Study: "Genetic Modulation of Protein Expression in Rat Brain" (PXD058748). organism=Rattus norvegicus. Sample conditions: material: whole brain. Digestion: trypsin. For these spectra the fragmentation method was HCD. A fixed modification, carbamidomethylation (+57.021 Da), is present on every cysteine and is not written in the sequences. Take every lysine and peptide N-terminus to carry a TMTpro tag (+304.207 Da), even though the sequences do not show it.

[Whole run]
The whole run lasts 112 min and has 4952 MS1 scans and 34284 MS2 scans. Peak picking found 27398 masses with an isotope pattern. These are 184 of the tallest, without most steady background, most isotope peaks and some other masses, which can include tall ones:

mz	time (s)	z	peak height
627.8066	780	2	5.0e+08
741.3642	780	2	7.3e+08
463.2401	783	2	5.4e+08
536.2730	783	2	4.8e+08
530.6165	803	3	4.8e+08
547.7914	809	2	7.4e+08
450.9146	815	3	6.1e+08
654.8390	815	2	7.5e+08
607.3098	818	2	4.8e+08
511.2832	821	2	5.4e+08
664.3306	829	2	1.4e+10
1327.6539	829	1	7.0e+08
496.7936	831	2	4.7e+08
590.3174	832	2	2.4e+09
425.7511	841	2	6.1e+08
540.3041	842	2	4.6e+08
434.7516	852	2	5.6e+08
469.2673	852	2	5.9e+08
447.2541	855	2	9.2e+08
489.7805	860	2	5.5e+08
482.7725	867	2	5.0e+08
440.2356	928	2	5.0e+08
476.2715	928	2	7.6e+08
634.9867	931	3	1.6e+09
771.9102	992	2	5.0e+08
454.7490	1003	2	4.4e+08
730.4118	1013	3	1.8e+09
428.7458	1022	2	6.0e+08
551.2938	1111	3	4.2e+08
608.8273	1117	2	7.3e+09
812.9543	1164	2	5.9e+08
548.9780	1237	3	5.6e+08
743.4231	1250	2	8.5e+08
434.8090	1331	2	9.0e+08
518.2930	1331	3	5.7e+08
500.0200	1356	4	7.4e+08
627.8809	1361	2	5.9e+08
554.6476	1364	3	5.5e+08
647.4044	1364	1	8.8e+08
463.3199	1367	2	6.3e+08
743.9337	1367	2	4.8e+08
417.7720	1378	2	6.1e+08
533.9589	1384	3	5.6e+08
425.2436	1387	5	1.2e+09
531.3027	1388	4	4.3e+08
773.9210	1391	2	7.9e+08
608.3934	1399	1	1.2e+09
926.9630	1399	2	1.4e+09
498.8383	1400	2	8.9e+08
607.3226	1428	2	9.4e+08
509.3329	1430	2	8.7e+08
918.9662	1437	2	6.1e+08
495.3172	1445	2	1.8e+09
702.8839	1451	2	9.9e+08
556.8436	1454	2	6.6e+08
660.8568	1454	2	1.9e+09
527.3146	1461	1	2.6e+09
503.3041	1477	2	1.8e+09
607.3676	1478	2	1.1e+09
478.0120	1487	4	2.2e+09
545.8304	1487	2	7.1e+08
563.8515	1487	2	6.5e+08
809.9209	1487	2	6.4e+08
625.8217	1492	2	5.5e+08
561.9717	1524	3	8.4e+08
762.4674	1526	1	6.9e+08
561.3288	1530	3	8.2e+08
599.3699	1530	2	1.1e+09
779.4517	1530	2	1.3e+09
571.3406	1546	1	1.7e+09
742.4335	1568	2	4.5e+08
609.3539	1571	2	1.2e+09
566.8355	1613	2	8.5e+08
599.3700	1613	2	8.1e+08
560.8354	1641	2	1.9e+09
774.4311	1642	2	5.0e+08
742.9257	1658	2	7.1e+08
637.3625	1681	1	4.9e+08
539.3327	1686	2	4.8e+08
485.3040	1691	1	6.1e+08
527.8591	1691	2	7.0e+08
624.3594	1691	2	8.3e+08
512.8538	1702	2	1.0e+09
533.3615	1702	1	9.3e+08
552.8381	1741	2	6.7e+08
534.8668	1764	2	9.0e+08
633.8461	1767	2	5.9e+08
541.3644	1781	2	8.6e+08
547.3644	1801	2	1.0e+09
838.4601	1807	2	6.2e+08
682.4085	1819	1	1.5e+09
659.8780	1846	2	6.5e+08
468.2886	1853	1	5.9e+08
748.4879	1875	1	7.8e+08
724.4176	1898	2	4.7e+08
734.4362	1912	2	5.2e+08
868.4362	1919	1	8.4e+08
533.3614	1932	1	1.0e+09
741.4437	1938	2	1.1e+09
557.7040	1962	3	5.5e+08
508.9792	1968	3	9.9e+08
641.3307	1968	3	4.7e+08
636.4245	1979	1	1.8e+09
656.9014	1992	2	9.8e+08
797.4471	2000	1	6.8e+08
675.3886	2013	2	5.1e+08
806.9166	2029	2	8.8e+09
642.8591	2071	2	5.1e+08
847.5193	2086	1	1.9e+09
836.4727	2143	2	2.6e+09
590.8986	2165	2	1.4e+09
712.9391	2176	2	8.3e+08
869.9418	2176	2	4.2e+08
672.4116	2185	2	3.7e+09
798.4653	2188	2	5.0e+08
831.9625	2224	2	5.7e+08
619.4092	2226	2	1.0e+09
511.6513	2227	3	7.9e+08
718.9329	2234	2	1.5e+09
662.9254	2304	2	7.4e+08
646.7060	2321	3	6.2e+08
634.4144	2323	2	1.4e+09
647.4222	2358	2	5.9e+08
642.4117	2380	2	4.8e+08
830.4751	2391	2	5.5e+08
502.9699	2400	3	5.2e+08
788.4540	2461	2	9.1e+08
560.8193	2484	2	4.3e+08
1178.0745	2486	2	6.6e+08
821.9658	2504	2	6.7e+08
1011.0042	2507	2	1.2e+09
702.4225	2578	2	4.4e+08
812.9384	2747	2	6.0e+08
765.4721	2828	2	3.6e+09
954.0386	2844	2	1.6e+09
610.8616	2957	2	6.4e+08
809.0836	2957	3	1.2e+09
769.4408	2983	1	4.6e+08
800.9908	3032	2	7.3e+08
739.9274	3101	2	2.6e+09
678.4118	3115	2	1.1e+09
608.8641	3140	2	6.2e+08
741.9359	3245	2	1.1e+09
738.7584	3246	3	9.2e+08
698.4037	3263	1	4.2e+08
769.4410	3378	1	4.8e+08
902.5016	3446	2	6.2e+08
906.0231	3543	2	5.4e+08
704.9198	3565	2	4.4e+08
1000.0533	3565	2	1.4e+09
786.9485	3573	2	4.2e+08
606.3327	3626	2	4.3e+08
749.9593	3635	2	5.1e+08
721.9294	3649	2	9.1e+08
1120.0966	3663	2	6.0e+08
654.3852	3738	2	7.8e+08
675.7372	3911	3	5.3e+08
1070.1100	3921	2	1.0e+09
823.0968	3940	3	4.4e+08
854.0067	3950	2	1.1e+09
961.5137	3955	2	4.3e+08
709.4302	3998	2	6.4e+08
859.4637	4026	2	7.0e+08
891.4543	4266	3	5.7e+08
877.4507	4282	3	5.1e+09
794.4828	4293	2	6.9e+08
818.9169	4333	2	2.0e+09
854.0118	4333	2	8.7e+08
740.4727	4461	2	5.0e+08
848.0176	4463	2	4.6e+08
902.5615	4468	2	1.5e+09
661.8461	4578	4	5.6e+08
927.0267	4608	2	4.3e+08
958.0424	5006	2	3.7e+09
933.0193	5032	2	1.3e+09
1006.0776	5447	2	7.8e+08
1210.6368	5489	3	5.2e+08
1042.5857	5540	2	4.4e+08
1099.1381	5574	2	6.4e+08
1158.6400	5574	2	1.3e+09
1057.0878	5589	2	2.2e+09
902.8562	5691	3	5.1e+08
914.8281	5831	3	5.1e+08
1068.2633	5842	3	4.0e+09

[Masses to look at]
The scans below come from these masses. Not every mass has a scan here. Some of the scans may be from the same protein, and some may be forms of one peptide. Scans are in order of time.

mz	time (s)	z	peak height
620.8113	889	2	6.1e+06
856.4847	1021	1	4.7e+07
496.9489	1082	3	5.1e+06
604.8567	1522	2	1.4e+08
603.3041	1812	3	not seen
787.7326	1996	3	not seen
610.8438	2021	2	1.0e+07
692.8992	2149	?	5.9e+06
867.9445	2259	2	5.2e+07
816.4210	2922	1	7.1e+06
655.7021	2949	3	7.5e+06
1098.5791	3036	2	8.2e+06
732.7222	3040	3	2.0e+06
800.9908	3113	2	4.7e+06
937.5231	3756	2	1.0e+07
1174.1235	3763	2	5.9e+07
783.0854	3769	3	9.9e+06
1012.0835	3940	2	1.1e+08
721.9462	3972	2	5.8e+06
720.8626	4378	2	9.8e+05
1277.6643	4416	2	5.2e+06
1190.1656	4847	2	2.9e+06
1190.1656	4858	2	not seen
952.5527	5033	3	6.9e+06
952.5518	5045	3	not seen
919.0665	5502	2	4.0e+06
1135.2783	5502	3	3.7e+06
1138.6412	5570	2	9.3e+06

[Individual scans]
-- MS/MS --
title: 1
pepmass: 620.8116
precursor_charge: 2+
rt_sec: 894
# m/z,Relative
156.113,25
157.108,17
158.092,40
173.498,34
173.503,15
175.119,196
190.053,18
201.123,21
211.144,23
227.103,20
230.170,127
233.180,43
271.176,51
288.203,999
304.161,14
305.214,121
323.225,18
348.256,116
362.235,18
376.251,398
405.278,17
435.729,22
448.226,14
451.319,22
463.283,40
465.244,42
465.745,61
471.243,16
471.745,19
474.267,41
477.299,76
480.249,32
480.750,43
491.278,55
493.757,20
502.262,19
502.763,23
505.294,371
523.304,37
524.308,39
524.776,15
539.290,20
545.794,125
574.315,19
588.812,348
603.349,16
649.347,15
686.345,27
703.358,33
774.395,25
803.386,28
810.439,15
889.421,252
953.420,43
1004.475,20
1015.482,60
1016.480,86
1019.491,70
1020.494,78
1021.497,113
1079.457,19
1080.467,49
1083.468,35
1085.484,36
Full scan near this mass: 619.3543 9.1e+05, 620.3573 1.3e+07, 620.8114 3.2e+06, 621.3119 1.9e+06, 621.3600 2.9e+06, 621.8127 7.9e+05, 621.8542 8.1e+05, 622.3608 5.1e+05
Sequence: GEM[Oxidation]EADIR, 0.98
Assignments: y1-H2O (157.108), y1-NH3 (158.092), y1 (175.119), y2-NH3 (271.176), y2 (288.203), cleaved tag (305.214), b1 (362.235), a2 (463.283), y4 (474.267), b2 (491.278), b3-CH4SO (574.315), precursor-CH4SO^2 (588.812), y6-CH4SO (686.345), b4-CH4SO (703.358), b5-CH4SO (774.395), b6-CH4SO (889.421), b6 (953.420)

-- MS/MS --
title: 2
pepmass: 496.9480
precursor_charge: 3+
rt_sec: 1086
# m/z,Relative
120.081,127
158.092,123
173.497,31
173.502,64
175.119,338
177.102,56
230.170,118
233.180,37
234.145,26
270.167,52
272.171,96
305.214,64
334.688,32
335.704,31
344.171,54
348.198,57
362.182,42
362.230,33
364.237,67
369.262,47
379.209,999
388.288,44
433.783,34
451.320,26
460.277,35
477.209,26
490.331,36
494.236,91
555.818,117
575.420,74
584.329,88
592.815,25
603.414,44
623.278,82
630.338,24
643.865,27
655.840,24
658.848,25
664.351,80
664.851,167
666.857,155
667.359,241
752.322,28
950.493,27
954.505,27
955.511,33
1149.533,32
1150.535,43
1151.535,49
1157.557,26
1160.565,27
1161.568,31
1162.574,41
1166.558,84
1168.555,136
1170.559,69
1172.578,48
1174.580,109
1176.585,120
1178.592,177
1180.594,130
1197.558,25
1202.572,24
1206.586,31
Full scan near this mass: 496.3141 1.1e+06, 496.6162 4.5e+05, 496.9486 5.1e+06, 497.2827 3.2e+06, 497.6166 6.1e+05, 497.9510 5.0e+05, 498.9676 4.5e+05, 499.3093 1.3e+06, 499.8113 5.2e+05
Sequence: KEEDGFR, 0.99
Assignments: immonium F (120.081), y1-NH3 (158.092), y1 (175.119), cleaved tag (305.214), y3-NH3 (362.182), b1^2 (369.262), y3 (379.209), b2^2 (433.783), y4-NH3 (477.209), y4 (494.236), b4^2 (555.818), b5^2 (584.329), y5 (623.278), y6 (752.322)

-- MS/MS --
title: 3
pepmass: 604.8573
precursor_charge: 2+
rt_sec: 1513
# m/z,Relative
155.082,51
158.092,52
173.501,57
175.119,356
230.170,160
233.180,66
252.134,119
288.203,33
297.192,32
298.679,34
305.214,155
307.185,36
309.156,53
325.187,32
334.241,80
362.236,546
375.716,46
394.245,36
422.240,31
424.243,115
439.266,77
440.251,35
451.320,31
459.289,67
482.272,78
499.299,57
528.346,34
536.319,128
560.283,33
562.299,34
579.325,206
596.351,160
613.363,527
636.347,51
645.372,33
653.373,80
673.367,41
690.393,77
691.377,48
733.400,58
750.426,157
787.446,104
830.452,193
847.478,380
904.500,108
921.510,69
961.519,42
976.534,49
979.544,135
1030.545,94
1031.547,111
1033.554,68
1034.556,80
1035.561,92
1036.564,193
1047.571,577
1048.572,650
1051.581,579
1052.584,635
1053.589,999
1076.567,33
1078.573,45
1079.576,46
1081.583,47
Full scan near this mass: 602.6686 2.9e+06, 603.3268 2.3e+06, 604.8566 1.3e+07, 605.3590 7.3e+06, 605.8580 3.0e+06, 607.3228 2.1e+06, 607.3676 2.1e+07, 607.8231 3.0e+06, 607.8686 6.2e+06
Sequence: GPPGPPGGLR, 0.99
Assignments: y1-NH3 (158.092), y1 (175.119), int PPG (252.134), y2 (288.203), y6^2 (298.679), cleaved tag (305.214), int GPPG (309.156), int PGGL (325.187), a1 (334.241), b1 (362.236), y8^2 (375.716), int PPGGL (422.240), y9^2 (424.243), b2 (459.289), y5-NH3 (482.272), y5 (499.299), a3 (528.346), y6-NH3 (579.325), y6 (596.351), b4 (613.363), y7-NH3 (636.347), y7 (653.373), y8-NH3 (733.400), y8 (750.426), y9-NH3 (830.452), y9 (847.478), b8 (921.510)

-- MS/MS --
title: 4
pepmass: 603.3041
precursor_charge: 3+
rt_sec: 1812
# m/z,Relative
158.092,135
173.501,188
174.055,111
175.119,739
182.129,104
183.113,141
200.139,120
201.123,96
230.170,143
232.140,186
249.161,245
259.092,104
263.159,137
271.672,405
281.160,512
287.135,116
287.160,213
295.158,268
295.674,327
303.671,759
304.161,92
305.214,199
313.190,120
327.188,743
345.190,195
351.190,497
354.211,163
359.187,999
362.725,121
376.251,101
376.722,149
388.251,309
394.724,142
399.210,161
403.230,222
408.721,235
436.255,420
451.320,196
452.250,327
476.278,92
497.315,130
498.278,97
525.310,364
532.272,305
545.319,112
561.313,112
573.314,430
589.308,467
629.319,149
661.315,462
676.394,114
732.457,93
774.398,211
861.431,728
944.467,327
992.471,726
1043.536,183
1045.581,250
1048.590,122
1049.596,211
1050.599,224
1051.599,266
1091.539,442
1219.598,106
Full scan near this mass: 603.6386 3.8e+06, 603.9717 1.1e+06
Sequence: M[Oxidation]HQVMSIEEVER, 0.99
Assignments: y1-NH3 (158.092), y1 (175.119), y2-NH3 (287.135), b2^2 (295.158), y2 (304.161), cleaved tag (305.214), b3^2 (359.187), y3 (403.230), b4^2 (408.721), b1 (452.250), b2-CH4SO (525.310), y4 (532.272), a2 (561.313), b2 (589.308), y5 (661.315), y6 (774.398), y7 (861.431), y8 (992.471), y9 (1091.539), y10 (1219.598)

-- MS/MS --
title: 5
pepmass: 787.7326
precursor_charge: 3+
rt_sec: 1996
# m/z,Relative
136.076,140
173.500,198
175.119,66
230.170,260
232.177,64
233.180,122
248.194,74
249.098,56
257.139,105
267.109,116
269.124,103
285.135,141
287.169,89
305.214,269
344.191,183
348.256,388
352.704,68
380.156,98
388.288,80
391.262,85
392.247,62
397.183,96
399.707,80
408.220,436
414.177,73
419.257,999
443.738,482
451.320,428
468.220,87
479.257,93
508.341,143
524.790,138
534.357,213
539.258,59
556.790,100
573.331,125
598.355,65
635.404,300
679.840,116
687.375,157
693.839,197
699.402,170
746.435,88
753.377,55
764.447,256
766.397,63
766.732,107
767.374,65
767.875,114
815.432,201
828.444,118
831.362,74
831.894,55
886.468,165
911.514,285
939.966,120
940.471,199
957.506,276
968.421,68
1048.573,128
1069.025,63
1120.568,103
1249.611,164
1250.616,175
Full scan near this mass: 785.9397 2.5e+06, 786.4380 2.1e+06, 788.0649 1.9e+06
Sequence: NPGNQAAYEHFETM[Oxidation]K, 0.99
Assignments: immonium Y (136.076), int PGN (269.124), cleaved tag (305.214), a1 (391.262), int PGNQ (397.183), int EHF (414.177), b1 (419.257), y1 (451.320), int PGNQA (468.220), y5-H2O^2 (479.257), y6-CH4SO^2 (524.790), y2-CH4SO (534.357), int PGNQAA (539.258), y6^2 (556.790), b3 (573.331), y2 (598.355), y3-CH4SO (635.404), b4 (687.375), b10^2 (693.839), y3 (699.402), y4-CH4SO (764.447), precursor-CH4SO^3 (766.397), precursor-CH4SO^3+i (766.732), b11^2 (767.374), b11^2+i (767.875), b5 (815.432), y4 (828.444), b12^2 (831.894), b6 (886.468), y5-CH4SO (911.514), b7-NH3 (940.471), b7 (957.506), y6-CH4SO (1048.573), b8 (1120.568), b9 (1249.611), b9+i (1250.616)

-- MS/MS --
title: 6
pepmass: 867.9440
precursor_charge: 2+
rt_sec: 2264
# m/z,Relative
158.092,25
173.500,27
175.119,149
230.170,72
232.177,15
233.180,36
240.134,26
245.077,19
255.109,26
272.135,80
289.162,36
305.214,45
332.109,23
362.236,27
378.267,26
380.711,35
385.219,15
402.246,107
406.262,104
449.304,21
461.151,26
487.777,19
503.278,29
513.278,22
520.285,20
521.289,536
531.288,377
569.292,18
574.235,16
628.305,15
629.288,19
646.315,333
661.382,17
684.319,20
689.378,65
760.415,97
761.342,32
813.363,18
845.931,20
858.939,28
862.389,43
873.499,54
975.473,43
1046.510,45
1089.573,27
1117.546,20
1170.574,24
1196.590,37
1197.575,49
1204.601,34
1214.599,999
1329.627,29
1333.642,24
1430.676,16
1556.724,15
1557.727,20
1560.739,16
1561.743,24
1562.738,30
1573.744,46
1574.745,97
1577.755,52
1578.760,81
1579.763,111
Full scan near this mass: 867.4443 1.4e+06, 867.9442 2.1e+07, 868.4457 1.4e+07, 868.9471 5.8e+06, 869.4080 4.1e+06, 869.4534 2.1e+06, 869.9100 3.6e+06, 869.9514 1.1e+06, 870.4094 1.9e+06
Sequence: TDPAALTDDEINR, 0.99
Assignments: y1-NH3 (158.092), y1 (175.119), int PAA (240.134), int DE (245.077), y2-NH3 (272.135), y2 (289.162), cleaved tag (305.214), int TDD (332.109), a1 (378.267), y3-NH3 (385.219), y3 (402.246), b1 (406.262), int TDDE (461.151), b2-H2O (503.278), y4-H2O (513.278), b2 (521.289), y4 (531.288), int PAALTD (569.292), y5-H2O (628.305), y5-NH3 (629.288), y5 (646.315), a4 (661.382), b4 (689.378), b5 (760.415), y6 (761.342), precursor-H2O^2 (858.939), y7 (862.389), b6 (873.499), y8 (975.473), y9 (1046.510), b8 (1089.573), y10 (1117.546), y11-H2O (1196.590), y11-NH3 (1197.575), b9 (1204.601), y11 (1214.599), y12 (1329.627), b10 (1333.642)

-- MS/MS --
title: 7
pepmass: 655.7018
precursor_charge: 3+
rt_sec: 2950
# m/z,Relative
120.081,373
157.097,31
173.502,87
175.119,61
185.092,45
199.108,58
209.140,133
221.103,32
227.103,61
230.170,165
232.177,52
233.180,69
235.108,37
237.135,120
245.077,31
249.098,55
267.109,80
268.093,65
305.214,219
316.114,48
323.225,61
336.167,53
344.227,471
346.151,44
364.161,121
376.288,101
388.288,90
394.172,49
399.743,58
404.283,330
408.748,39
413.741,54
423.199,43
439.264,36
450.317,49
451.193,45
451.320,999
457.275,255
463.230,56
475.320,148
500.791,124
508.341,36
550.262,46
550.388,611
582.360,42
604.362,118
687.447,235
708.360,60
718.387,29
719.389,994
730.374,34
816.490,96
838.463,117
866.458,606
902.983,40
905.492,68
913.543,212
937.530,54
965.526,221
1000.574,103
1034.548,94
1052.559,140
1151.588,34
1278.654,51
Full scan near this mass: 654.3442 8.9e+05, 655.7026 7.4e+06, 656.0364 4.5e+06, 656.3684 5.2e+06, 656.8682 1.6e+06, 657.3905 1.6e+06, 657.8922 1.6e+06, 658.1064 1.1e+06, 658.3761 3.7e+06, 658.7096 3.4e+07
Sequence: VAEDFVSPEHVK, 0.99
Assignments: immonium F (120.081), int SP-CO (157.097), int SP (185.092), int PE-CO (199.108), int HV-CO (209.140), int PE (227.103), int HV (237.135), int ED (245.077), int EH-H2O (249.098), int EH (267.109), cleaved tag (305.214), int AED (316.114), y3^2 (344.227), int PEH-H2O (346.151), int PEH (364.161), a1 (376.288), y4-H2O^2 (399.743), b1 (404.283), y4^2 (408.748), int SPEH (451.193), y1 (451.320), y5^2 (457.275), int PEHV (463.230), b2 (475.320), y6^2 (500.791), y2 (550.388), b3 (604.362), y3 (687.447), b10^2 (708.360), b4 (719.389), y4 (816.490), a5 (838.463), b5 (866.458), y5 (913.543), a6 (937.530), b6 (965.526), y6 (1000.574), b7-H2O (1034.548), b7 (1052.559), b9 (1278.654)

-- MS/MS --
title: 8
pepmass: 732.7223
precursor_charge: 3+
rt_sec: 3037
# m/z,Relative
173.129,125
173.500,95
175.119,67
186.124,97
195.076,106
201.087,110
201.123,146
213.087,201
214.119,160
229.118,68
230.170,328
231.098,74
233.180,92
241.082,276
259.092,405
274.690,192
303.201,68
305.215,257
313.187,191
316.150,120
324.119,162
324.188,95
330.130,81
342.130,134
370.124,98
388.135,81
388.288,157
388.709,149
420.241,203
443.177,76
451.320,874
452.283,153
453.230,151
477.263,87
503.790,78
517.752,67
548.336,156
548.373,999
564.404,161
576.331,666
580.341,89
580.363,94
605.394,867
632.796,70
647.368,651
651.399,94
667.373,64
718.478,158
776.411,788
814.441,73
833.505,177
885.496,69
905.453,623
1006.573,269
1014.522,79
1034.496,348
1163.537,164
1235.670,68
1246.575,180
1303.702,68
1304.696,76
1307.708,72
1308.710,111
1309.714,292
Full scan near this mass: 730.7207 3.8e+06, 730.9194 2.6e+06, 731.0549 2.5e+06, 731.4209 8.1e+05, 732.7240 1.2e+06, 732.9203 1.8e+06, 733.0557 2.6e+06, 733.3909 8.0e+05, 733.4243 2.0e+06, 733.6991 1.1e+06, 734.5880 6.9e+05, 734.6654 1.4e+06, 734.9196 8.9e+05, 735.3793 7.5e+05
Sequence: DGVAEEEETVDLGPK, 0.99
Assignments: int TV-CO (173.129), int AE (201.087), int TV (201.123), int ET-H2O (213.087), int DL (229.118), int ET (231.098), int EE-H2O (241.082), int EE (259.092), y2^2 (274.690), y3^2 (303.201), cleaved tag (305.215), int TVD (316.150), int AEE (330.130), int EEE-H2O (370.124), int EEE (388.135), b1 (420.241), y1 (451.320), b2 (477.263), a3 (548.336), y2 (548.373), b3 (576.331), y3 (605.394), b4 (647.368), y4 (718.478), b5 (776.411), y5 (833.505), b6 (905.453), b7 (1034.496), b8 (1163.537), b9-H2O (1246.575)

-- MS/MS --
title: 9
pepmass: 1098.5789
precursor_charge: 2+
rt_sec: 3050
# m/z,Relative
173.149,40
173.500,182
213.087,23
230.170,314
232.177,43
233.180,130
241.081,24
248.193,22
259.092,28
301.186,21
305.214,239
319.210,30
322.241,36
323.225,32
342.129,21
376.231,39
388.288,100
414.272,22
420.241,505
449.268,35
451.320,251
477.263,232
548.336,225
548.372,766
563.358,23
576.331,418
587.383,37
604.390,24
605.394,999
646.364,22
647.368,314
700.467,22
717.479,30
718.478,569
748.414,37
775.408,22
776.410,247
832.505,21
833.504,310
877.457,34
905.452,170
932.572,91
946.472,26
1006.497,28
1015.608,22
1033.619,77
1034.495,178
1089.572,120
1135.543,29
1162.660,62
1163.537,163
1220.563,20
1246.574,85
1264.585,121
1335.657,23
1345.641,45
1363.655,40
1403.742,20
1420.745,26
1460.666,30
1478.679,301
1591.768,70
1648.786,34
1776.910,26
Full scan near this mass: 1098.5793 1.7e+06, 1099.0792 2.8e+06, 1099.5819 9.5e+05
Same neutral mass as scan 8, at another charge and at about the same time. The peaks in common include that scan's b6, b7, b8, y1, y2, y3, y4 and y5.
Sequence: DGVAEEEETVDLGPK, 0.99
Assignments: int EE-H2O (241.081), int EE (259.092), cleaved tag (305.214), b1 (420.241), a2 (449.268), y1 (451.320), b2 (477.263), a3 (548.336), y2 (548.372), b3 (576.331), y3-H2O (587.383), y3 (605.394), b4 (647.368), y4-H2O (700.467), y4 (718.478), a5 (748.414), b5 (776.410), y5 (833.504), a6 (877.457), b6 (905.452), y6 (932.572), a7 (1006.497), y7-H2O (1015.608), y7 (1033.619), b7 (1034.495), precursor-H2O^2 (1089.572), a8 (1135.543), y8 (1162.660), b8 (1163.537), b9-H2O (1246.574), b9 (1264.585), a10 (1335.657), b10-H2O (1345.641), b10 (1363.655), y10 (1420.745), b11-H2O (1460.666), b11 (1478.679), b12 (1591.768), b13 (1648.786), y14 (1776.910)

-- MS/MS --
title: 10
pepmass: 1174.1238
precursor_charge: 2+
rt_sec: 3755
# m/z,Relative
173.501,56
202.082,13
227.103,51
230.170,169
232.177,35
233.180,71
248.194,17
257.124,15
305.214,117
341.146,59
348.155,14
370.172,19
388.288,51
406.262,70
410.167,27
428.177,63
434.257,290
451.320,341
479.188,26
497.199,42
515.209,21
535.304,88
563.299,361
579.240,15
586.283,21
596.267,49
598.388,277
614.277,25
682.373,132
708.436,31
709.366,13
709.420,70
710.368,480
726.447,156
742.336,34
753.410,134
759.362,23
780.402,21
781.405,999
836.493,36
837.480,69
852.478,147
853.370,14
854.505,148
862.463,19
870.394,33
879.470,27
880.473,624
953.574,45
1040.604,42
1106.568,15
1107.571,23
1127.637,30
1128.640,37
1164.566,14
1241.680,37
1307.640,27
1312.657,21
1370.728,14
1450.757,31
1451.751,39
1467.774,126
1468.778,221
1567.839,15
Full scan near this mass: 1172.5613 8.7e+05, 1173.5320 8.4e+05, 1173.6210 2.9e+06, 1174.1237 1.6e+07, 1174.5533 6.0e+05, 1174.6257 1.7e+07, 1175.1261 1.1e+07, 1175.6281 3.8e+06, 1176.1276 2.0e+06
Sequence: EEFAVPENSSVQQFK, 0.99
Assignments: int NS (202.082), int PE (227.103), int QQ (257.124), cleaved tag (305.214), int PEN (341.146), int EFA (348.155), a1 (406.262), int PENS (428.177), b1 (434.257), y1 (451.320), int PENSS (515.209), a2 (535.304), b2 (563.299), y2 (598.388), int PENSSV (614.277), a3 (682.373), y3-H2O (708.436), y3-NH3 (709.420), b3 (710.368), y3 (726.447), a4 (753.410), b4 (781.405), y4-H2O (836.493), y4-NH3 (837.480), a5 (852.478), y4 (854.505), b5-H2O (862.463), b5 (880.473), y5 (953.574), y6 (1040.604), b7 (1106.568), y7 (1127.637), y7+i (1128.640), y8 (1241.680), b9 (1307.640), y9 (1370.728), y10-NH3 (1450.757), y10-NH3+i (1451.751), y10 (1467.774), y10+i (1468.778)

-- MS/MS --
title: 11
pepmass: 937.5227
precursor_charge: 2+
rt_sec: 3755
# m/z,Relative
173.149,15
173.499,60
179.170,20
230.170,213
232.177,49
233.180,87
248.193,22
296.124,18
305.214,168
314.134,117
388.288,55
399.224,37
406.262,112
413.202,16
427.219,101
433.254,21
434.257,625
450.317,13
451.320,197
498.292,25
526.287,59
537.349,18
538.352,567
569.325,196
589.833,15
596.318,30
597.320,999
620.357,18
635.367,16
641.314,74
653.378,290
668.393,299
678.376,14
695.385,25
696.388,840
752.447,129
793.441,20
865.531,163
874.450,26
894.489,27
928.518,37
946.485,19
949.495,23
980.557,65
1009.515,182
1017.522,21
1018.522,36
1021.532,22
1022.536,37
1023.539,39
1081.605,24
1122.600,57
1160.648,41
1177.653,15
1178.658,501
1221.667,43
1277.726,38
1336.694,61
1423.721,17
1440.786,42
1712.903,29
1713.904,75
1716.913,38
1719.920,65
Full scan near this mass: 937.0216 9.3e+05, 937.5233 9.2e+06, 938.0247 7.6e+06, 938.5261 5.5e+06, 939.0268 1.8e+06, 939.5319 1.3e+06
Sequence: EYVPTDLVDSK, 0.99
Assignments: int PTD-H2O (296.124), cleaved tag (305.214), int PTD (314.134), a1 (406.262), int VPTD (413.202), int PTDL (427.219), b1 (434.257), y1 (451.320), int PTDLV (526.287), y2 (538.352), a2 (569.325), y8^2 (589.833), b2 (597.320), y3-H2O (635.367), int PTDLVD (641.314), y3 (653.378), a3 (668.393), b3-H2O (678.376), b3 (696.388), y4 (752.447), b4 (793.441), y5 (865.531), b5 (894.489), precursor-H2O^2 (928.518), y6 (980.557), b6 (1009.515), y7 (1081.605), b7 (1122.600), y8-H2O (1160.648), y8 (1178.658), b8 (1221.667), y9 (1277.726), b9 (1336.694), b10 (1423.721), y10 (1440.786)

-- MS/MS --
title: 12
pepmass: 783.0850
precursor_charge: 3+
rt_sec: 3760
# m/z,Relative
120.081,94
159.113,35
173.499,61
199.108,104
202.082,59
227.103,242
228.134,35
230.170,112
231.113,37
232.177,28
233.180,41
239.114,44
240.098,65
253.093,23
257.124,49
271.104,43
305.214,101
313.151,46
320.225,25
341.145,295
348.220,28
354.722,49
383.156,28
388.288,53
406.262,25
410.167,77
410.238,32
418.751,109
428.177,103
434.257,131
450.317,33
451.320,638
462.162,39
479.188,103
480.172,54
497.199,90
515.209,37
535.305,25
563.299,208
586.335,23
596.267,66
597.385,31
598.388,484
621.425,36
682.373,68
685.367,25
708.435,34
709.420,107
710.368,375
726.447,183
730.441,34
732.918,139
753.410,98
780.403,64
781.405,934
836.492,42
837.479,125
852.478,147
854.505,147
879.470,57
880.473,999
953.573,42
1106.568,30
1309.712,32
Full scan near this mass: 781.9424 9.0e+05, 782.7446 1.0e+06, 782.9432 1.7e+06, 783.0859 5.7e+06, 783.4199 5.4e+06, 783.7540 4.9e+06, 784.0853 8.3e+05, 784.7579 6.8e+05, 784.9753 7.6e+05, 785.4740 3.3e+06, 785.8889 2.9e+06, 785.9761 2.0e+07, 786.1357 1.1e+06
The same neutral mass as scan 10, at another charge and at about the same time. Recurring here: that scan's b4, b5, b7, y1, y2, y3, y4 and y5.
Sequence: EEFAVPENSSVQQFK, 0.99
Assignments: immonium F (120.081), int PE-CO (199.108), int NS (202.082), int PE (227.103), int VQ (228.134), int QQ (257.124), cleaved tag (305.214), int PEN (341.145), a1 (406.262), int PENS (428.177), b1 (434.257), y1 (451.320), int PENSS (515.209), a2 (535.305), b2 (563.299), y2 (598.388), a3 (682.373), y3-H2O (708.435), y3-NH3 (709.420), b3 (710.368), y3 (726.447), a4 (753.410), b4 (781.405), y4-H2O (836.492), y4-NH3 (837.479), a5 (852.478), y4 (854.505), b5 (880.473), y5 (953.573), b7 (1106.568)

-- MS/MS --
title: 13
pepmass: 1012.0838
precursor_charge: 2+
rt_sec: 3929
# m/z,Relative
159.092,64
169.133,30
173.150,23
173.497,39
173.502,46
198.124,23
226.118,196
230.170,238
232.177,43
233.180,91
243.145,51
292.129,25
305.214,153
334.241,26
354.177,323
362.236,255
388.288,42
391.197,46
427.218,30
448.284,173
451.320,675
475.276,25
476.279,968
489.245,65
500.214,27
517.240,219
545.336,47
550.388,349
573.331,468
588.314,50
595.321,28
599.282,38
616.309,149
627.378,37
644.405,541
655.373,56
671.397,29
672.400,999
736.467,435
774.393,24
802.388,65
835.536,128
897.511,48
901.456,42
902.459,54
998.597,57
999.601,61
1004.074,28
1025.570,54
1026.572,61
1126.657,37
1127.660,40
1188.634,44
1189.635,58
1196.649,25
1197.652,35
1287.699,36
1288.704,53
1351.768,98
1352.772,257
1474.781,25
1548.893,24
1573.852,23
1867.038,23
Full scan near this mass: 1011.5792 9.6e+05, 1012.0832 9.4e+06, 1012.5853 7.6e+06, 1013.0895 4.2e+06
Sequence: GNPVPQQYVWVK, 0.99
Assignments: immonium W (159.092), int PQ-CO (198.124), int PQ (226.118), int QY (292.129), cleaved tag (305.214), a1 (334.241), int PQQ (354.177), b1 (362.236), int QYV (391.197), a2 (448.284), y1 (451.320), b2 (476.279), int PQQY (517.240), a3 (545.336), y2 (550.388), b3 (573.331), int PQQYV (616.309), a4 (644.405), b4-NH3 (655.373), b4 (672.400), y3 (736.467), int PQQYVW (802.388), y4 (835.536), b6 (897.511), y5 (998.597), y5+i (999.601), b7 (1025.570), b7+i (1026.572), y6 (1126.657), y6+i (1127.660), b8 (1188.634), b8+i (1189.635), b9 (1287.699), b9+i (1288.704), y8 (1351.768)

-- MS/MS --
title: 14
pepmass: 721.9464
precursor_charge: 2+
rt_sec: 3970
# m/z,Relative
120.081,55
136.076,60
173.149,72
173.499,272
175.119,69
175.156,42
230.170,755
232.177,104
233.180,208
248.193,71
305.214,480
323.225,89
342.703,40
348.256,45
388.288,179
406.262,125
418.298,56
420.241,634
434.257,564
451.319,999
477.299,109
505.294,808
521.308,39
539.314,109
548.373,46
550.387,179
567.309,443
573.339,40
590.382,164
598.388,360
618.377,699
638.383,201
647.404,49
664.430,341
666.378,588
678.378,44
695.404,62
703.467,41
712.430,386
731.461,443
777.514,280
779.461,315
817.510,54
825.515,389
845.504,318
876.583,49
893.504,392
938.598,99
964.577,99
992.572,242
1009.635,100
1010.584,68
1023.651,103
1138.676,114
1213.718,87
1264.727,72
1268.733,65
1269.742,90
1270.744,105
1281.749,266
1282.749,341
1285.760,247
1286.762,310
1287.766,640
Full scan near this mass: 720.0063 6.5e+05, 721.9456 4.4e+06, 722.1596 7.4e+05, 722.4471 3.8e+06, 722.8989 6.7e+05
Sequence: DFVLNVK, 0.99
Assignments: immonium F (120.081), cleaved tag (305.214), b1 (420.241), y1 (451.319), a2 (539.314), y2 (550.387), b2 (567.309), a3 (638.383), y3-NH3 (647.404), y3 (664.430), b3 (666.378), y4 (777.514), b4 (779.461), y5 (876.583), b5 (893.504), a6 (964.577), b6 (992.572), y6 (1023.651)

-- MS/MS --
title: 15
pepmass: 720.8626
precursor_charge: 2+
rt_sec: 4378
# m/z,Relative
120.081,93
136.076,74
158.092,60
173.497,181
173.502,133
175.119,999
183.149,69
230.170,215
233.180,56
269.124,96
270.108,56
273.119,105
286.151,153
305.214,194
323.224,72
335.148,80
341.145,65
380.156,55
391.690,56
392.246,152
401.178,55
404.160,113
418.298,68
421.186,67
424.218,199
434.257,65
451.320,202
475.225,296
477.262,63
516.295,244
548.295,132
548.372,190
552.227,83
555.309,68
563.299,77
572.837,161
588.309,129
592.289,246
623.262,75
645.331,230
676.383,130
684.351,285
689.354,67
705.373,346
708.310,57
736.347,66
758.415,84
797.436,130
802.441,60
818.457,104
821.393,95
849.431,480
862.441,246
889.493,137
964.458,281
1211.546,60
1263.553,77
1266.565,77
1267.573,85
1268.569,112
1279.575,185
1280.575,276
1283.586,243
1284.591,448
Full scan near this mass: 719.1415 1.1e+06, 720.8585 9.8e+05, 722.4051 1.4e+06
Sequence: GDDLLAMMDR, 0.99
Assignments: y1-NH3 (158.092), y1 (175.119), y2-NH3 (273.119), cleaved tag (305.214), y3-NH3 (404.160), y3 (421.186), b2 (477.262), y4 (552.227), b3 (592.289), y5 (623.262), b4 (705.373), y6 (736.347), b5 (818.457), y7 (849.431), b6 (889.493), y8 (964.458)

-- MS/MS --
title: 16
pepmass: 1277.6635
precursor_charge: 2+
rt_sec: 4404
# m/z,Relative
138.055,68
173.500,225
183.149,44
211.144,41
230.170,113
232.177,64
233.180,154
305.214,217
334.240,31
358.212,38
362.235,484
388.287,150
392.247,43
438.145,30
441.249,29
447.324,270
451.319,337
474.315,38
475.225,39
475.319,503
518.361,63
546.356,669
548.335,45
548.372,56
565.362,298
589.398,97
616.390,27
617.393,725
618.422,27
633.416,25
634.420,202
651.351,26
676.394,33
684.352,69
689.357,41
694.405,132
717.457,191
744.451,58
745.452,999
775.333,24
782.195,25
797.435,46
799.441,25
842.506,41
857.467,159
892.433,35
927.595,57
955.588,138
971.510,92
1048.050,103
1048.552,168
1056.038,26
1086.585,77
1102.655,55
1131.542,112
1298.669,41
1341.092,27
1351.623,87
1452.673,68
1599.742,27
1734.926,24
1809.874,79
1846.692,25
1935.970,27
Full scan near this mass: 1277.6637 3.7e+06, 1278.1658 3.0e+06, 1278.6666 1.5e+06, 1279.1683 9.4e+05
Sequence: GIAAQPLFTGYCNYENK, 0.99
Assignments: int PL-CO (183.149), int PL (211.144), cleaved tag (305.214), a1 (334.240), int PLF (358.212), b1 (362.235), int YCN (438.145), a2 (447.324), y1 (451.319), b2 (475.319), a3 (518.361), b3 (546.356), y2-NH3 (548.335), y2 (565.362), a4 (589.398), b4 (617.393), y3-H2O (676.394), y3 (694.405), a5 (717.457), b5 (745.452), b6 (842.506), y4 (857.467), a7 (927.595), b7 (955.588), y5 (971.510), b8 (1102.655), y6 (1131.542), y8 (1351.623), y9 (1452.673), y10 (1599.742), y12 (1809.874)

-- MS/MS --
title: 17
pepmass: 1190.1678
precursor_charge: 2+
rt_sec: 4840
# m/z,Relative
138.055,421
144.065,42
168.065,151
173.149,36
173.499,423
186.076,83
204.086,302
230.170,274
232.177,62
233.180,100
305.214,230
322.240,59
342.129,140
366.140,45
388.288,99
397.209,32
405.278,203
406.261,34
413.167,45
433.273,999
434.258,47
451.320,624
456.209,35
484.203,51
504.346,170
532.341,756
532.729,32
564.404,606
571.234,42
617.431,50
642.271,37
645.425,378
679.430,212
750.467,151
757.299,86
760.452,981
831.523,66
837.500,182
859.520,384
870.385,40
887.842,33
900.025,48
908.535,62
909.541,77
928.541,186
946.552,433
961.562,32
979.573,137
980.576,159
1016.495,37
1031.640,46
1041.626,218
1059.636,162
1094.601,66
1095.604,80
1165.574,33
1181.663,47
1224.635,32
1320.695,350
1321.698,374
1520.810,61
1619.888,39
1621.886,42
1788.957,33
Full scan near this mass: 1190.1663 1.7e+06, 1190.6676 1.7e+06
Sequence: QVIDVSLPEDAASADLK, 0.99
Assignments: cleaved tag (305.214), int PED (342.129), a1 (405.278), int PEDA (413.167), b1 (433.273), y1 (451.320), int PEDAA (484.203), a2 (504.346), b2 (532.341), y2 (564.404), int PEDAAS (571.234), a3 (617.431), b3 (645.425), y3 (679.430), y4 (750.467), b4 (760.452), a5 (831.523), y5 (837.500), b5 (859.520), y6 (908.535), b6-H2O (928.541), b6 (946.552), y7-H2O (961.562), y7 (979.573), y7+i (980.576), a7 (1031.640), b7-H2O (1041.626), b7 (1059.636), y8 (1094.601), y8+i (1095.604), precursor-NH3^2 (1181.663), y10 (1320.695), y10+i (1321.698), y12 (1520.810), y13 (1619.888)

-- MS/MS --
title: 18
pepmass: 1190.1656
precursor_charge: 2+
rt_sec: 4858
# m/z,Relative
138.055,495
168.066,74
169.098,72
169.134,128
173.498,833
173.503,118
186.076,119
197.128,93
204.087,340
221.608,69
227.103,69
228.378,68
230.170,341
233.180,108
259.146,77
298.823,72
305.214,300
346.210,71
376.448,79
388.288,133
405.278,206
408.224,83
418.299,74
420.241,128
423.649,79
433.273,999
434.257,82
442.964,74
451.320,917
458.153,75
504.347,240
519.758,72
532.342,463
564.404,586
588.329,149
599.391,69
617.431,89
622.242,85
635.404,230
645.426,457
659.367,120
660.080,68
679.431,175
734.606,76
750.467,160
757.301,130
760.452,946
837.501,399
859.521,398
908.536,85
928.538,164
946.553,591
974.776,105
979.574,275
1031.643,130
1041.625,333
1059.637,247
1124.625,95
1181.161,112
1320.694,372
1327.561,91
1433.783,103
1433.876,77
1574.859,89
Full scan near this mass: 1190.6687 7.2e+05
The same precursor as scan 17 and at about the same time. Shared peaks include scan 17's y1, y2, y3, y4, y5, y6, y7 and y10.
Sequence: QVIDVSLPEDAASADLK, 0.99
Assignments: int PE (227.103), cleaved tag (305.214), a1 (405.278), b1 (433.273), y1 (451.320), a2 (504.347), b2 (532.342), y2 (564.404), a3 (617.431), b3 (645.426), y3 (679.431), y4 (750.467), b4 (760.452), y5 (837.501), b5 (859.521), y6 (908.536), b6-H2O (928.538), b6 (946.553), y7 (979.574), a7 (1031.643), b7-H2O (1041.625), b7 (1059.637), precursor-H2O^2 (1181.161), y10 (1320.694), y11 (1433.783)

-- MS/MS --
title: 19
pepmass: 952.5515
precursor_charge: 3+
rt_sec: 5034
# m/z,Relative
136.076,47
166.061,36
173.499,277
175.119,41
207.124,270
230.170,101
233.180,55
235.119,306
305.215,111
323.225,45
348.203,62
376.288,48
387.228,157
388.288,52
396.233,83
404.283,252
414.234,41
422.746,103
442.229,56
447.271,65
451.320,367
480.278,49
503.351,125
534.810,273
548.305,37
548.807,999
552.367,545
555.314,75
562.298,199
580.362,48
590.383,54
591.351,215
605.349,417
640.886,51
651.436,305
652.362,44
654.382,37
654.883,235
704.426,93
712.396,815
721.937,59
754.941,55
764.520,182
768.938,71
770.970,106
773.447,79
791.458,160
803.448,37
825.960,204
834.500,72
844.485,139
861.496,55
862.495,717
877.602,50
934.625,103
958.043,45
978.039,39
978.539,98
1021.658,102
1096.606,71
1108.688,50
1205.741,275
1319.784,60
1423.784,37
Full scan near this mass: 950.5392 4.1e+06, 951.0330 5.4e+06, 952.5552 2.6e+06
Sequence: VVSNSAPHLVDINPSSGLLVTK, 0.99
Assignments: int PH-CO (207.124), int PH (235.119), cleaved tag (305.215), int PHL (348.203), a1 (376.288), b1 (404.283), int VDIN (442.229), int PHLV (447.271), y1 (451.320), b2 (503.351), b8^2 (548.807), y2 (552.367), int PSSGLL (555.314), int PHLVD (562.298), b3 (590.383), b9^2 (605.349), y3 (651.436), b10^2 (654.883), b4 (704.426), b11^2 (712.396), y4 (764.520), b12^2 (768.938), b5-H2O (773.447), b5 (791.458), b13^2 (825.960), a6 (834.500), b6-H2O (844.485), b6 (862.495), y5 (877.602), y6 (934.625), y7 (1021.658), b8 (1096.606), y8 (1108.688), y9 (1205.741), y10 (1319.784), b11 (1423.784)

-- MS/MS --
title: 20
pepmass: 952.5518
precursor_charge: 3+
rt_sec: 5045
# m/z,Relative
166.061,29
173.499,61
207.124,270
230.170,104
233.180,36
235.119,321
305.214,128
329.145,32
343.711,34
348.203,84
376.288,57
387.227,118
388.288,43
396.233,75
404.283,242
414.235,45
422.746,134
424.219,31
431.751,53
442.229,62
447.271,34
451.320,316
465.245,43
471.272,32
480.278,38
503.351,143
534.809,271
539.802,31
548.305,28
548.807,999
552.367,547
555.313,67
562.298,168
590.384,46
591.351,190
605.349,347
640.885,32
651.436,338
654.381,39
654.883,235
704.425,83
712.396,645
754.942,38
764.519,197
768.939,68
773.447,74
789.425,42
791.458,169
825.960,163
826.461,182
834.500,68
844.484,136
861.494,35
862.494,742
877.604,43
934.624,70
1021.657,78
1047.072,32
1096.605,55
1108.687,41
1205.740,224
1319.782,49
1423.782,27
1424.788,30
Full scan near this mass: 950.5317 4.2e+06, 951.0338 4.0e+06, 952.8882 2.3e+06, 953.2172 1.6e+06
The same precursor as scan 19 and at about the same time. Recurring here: scan 19's y3, y4, y5, y6, y7, y8, y9 and y10.
Sequence: VVSNSAPHLVDINPSSGLLVTK, 0.99
Assignments: int PH-CO (207.124), int PH (235.119), cleaved tag (305.214), int PSSG (329.145), int PHL (348.203), a1 (376.288), b1 (404.283), int VDIN (442.229), int PHLV (447.271), y1 (451.320), int HLVD (465.245), b2 (503.351), b8-H2O^2 (539.802), b8^2 (548.807), y2 (552.367), int PSSGLL (555.313), int PHLVD (562.298), b3 (590.384), b9^2 (605.349), y3 (651.436), b10^2 (654.883), b4 (704.425), b11^2 (712.396), y4 (764.519), b12^2 (768.939), b5-H2O (773.447), b5 (791.458), b13^2 (825.960), b13^2+i (826.461), a6 (834.500), b6-H2O (844.484), b6 (862.494), y5 (877.604), y6 (934.624), y7 (1021.657), b8 (1096.605), y8 (1108.687), y9 (1205.740), y10 (1319.782), b11 (1423.782), b11+i (1424.788)

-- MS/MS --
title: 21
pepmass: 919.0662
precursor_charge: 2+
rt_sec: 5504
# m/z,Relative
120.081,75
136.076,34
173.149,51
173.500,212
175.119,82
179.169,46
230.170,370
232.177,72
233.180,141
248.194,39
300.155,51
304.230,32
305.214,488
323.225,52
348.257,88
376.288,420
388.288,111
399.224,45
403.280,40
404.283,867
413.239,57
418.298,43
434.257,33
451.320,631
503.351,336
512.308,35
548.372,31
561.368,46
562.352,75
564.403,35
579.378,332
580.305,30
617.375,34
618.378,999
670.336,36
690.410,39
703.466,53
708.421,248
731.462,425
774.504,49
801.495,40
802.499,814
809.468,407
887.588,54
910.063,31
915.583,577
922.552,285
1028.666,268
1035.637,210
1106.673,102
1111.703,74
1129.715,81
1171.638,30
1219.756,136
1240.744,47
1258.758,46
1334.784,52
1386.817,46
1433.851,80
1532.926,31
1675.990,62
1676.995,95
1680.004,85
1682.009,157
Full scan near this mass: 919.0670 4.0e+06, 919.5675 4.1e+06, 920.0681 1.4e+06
Sequence: VVDLALLTEQK, 0.99
Assignments: int DLA (300.155), cleaved tag (305.214), a1 (376.288), int VDLA (399.224), b1 (404.283), int DLAL (413.239), y1 (451.320), b2 (503.351), y2-H2O (561.368), y2-NH3 (562.352), y2 (579.378), b3 (618.378), y3-H2O (690.410), a4 (703.466), y3 (708.421), b4 (731.462), a5 (774.504), b5 (802.499), y4 (809.468), a6 (887.588), precursor-H2O^2 (910.063), b6 (915.583), y5 (922.552), b7 (1028.666), y6 (1035.637), y7 (1106.673), b8-H2O (1111.703), b8 (1129.715), y8 (1219.756), b9-H2O (1240.744), b9 (1258.758), y9 (1334.784), b10 (1386.817), y10 (1433.851)

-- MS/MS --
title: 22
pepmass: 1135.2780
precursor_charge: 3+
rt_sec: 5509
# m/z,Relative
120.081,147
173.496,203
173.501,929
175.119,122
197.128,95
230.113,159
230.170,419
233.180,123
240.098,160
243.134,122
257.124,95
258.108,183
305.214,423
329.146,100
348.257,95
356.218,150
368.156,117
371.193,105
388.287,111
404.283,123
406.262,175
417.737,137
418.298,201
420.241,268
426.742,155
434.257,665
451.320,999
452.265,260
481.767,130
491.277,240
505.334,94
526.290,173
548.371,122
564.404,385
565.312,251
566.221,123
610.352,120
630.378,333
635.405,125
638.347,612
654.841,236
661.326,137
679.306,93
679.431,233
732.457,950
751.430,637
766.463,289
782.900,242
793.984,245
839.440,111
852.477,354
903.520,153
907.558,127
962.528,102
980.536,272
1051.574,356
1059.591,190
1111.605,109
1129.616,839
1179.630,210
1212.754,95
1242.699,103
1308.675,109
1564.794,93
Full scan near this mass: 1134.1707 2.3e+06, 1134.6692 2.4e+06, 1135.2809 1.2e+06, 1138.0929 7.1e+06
Sequence: DAFITQAQEQQIELLEIPEHSDIK, 0.99
Assignments: immonium F (120.081), int TQ (230.113), int QE-H2O (240.098), int IE (243.134), int QQ (257.124), int QE (258.108), cleaved tag (305.214), int AQE (329.146), int IEL (356.218), int QIE (371.193), b1 (420.241), y1 (451.320), y5^2 (452.265), b2 (491.277), y2 (564.404), y7^2 (565.312), int PEHSD (566.221), a3 (610.352), b3 (638.347), int PEHSDI (679.306), y3 (679.431), b4 (751.430), y4 (766.463), b5 (852.477), y5 (903.520), b6-H2O (962.528), b6 (980.536), b7 (1051.574), y7-H2O (1111.605), y7 (1129.616), b8 (1179.630), y8 (1242.699), b9 (1308.675), b11 (1564.794)

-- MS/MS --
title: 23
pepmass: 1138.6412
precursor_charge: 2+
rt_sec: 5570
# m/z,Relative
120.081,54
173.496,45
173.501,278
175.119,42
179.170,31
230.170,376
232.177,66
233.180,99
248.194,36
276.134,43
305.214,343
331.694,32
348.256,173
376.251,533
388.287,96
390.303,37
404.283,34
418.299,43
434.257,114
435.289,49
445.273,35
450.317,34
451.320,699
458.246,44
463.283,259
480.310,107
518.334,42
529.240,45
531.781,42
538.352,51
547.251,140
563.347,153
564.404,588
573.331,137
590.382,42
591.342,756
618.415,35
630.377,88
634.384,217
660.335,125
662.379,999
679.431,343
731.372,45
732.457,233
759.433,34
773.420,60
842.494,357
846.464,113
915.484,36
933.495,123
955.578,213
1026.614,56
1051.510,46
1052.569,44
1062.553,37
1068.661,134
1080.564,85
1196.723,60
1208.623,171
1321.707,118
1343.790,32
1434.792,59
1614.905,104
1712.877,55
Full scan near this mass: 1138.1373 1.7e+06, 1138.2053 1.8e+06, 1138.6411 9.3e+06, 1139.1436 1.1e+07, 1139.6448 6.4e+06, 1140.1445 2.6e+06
Sequence: ASQAPSSFQLLYDLK, 0.99
Assignments: immonium F (120.081), int FQ (276.134), cleaved tag (305.214), a1 (348.256), b1 (376.251), a2 (435.289), b2-H2O (445.273), y1 (451.320), b2 (463.283), int PSSFQ (547.251), a3 (563.347), y2 (564.404), b3-H2O (573.331), b3 (591.342), a4 (634.384), int PSSFQL (660.335), b4 (662.379), y3 (679.431), b5 (759.433), y4 (842.494), b6 (846.464), b7-H2O (915.484), b7 (933.495), y5 (955.578), a8 (1052.569), b8-H2O (1062.553), y6 (1068.661), b8 (1080.564), y7 (1196.723), b9 (1208.623), b10 (1321.707), y8 (1343.790), b11 (1434.792), y11 (1614.905), b13 (1712.877)

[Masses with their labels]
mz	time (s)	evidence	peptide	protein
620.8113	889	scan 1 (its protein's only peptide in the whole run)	GEM[Oxidation]EADIR	Mpp2 (rests on one peptide)
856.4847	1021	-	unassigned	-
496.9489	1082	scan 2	KEEDGFR	Custos
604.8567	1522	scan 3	GPPGPPGGLR	Cntn1
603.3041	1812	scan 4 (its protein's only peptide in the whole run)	M[Oxidation]HQVMSIEEVER	Chmp6 (rests on one peptide)
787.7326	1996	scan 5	NPGNQAAYEHFETM[Oxidation]K	Vcl
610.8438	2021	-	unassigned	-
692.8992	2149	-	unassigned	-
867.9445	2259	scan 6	TDPAALTDDEINR	Mthfd1
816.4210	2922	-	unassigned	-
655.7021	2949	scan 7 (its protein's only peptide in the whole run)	VAEDFVSPEHVK	Kdm3a (rests on one peptide)
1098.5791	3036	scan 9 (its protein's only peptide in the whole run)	DGVAEEEETVDLGPK	Ppfia4 (rests on one peptide)
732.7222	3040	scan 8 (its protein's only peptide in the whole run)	DGVAEEEETVDLGPK	Ppfia4 (rests on one peptide)
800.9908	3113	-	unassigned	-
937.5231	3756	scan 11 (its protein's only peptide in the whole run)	EYVPTDLVDSK	Nrg3 (rests on one peptide)
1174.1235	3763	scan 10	EEFAVPENSSVQQFK	Ubqln1
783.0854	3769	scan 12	EEFAVPENSSVQQFK	Ubqln1
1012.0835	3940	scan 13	GNPVPQQYVWVK	Cadm3
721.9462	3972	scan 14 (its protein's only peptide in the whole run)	DFVLNVK	Grm2 (rests on one peptide)
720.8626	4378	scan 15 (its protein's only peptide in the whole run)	GDDLLAMMDR	Oscp1 (rests on one peptide)
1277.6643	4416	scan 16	GIAAQPLFTGYCNYENK	Hexb
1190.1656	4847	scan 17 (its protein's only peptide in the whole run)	QVIDVSLPEDAASADLK	Tcaf1 (rests on one peptide)
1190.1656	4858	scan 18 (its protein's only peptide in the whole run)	QVIDVSLPEDAASADLK	Tcaf1 (rests on one peptide)
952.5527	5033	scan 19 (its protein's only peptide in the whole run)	VVSNSAPHLVDINPSSGLLVTK	Pcdh19 (rests on one peptide)
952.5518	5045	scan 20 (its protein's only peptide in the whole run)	VVSNSAPHLVDINPSSGLLVTK	Pcdh19 (rests on one peptide)
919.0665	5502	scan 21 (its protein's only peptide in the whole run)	VVDLALLTEQK	Fam193a (rests on one peptide)
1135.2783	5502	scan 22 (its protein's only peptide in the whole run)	DAFITQAQEQQIELLEIPEHSDIK	Cwf19l1 (rests on one peptide)
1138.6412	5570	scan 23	ASQAPSSFQLLYDLK	Mthfd1

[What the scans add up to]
- Scans 6 and 23: 2 peptides of C-1-tetrahydrofolate synthase, cytoplasmic (Mthfd1, P27653). These scans cover residues 505-517 and 805-819 of its 935 residues.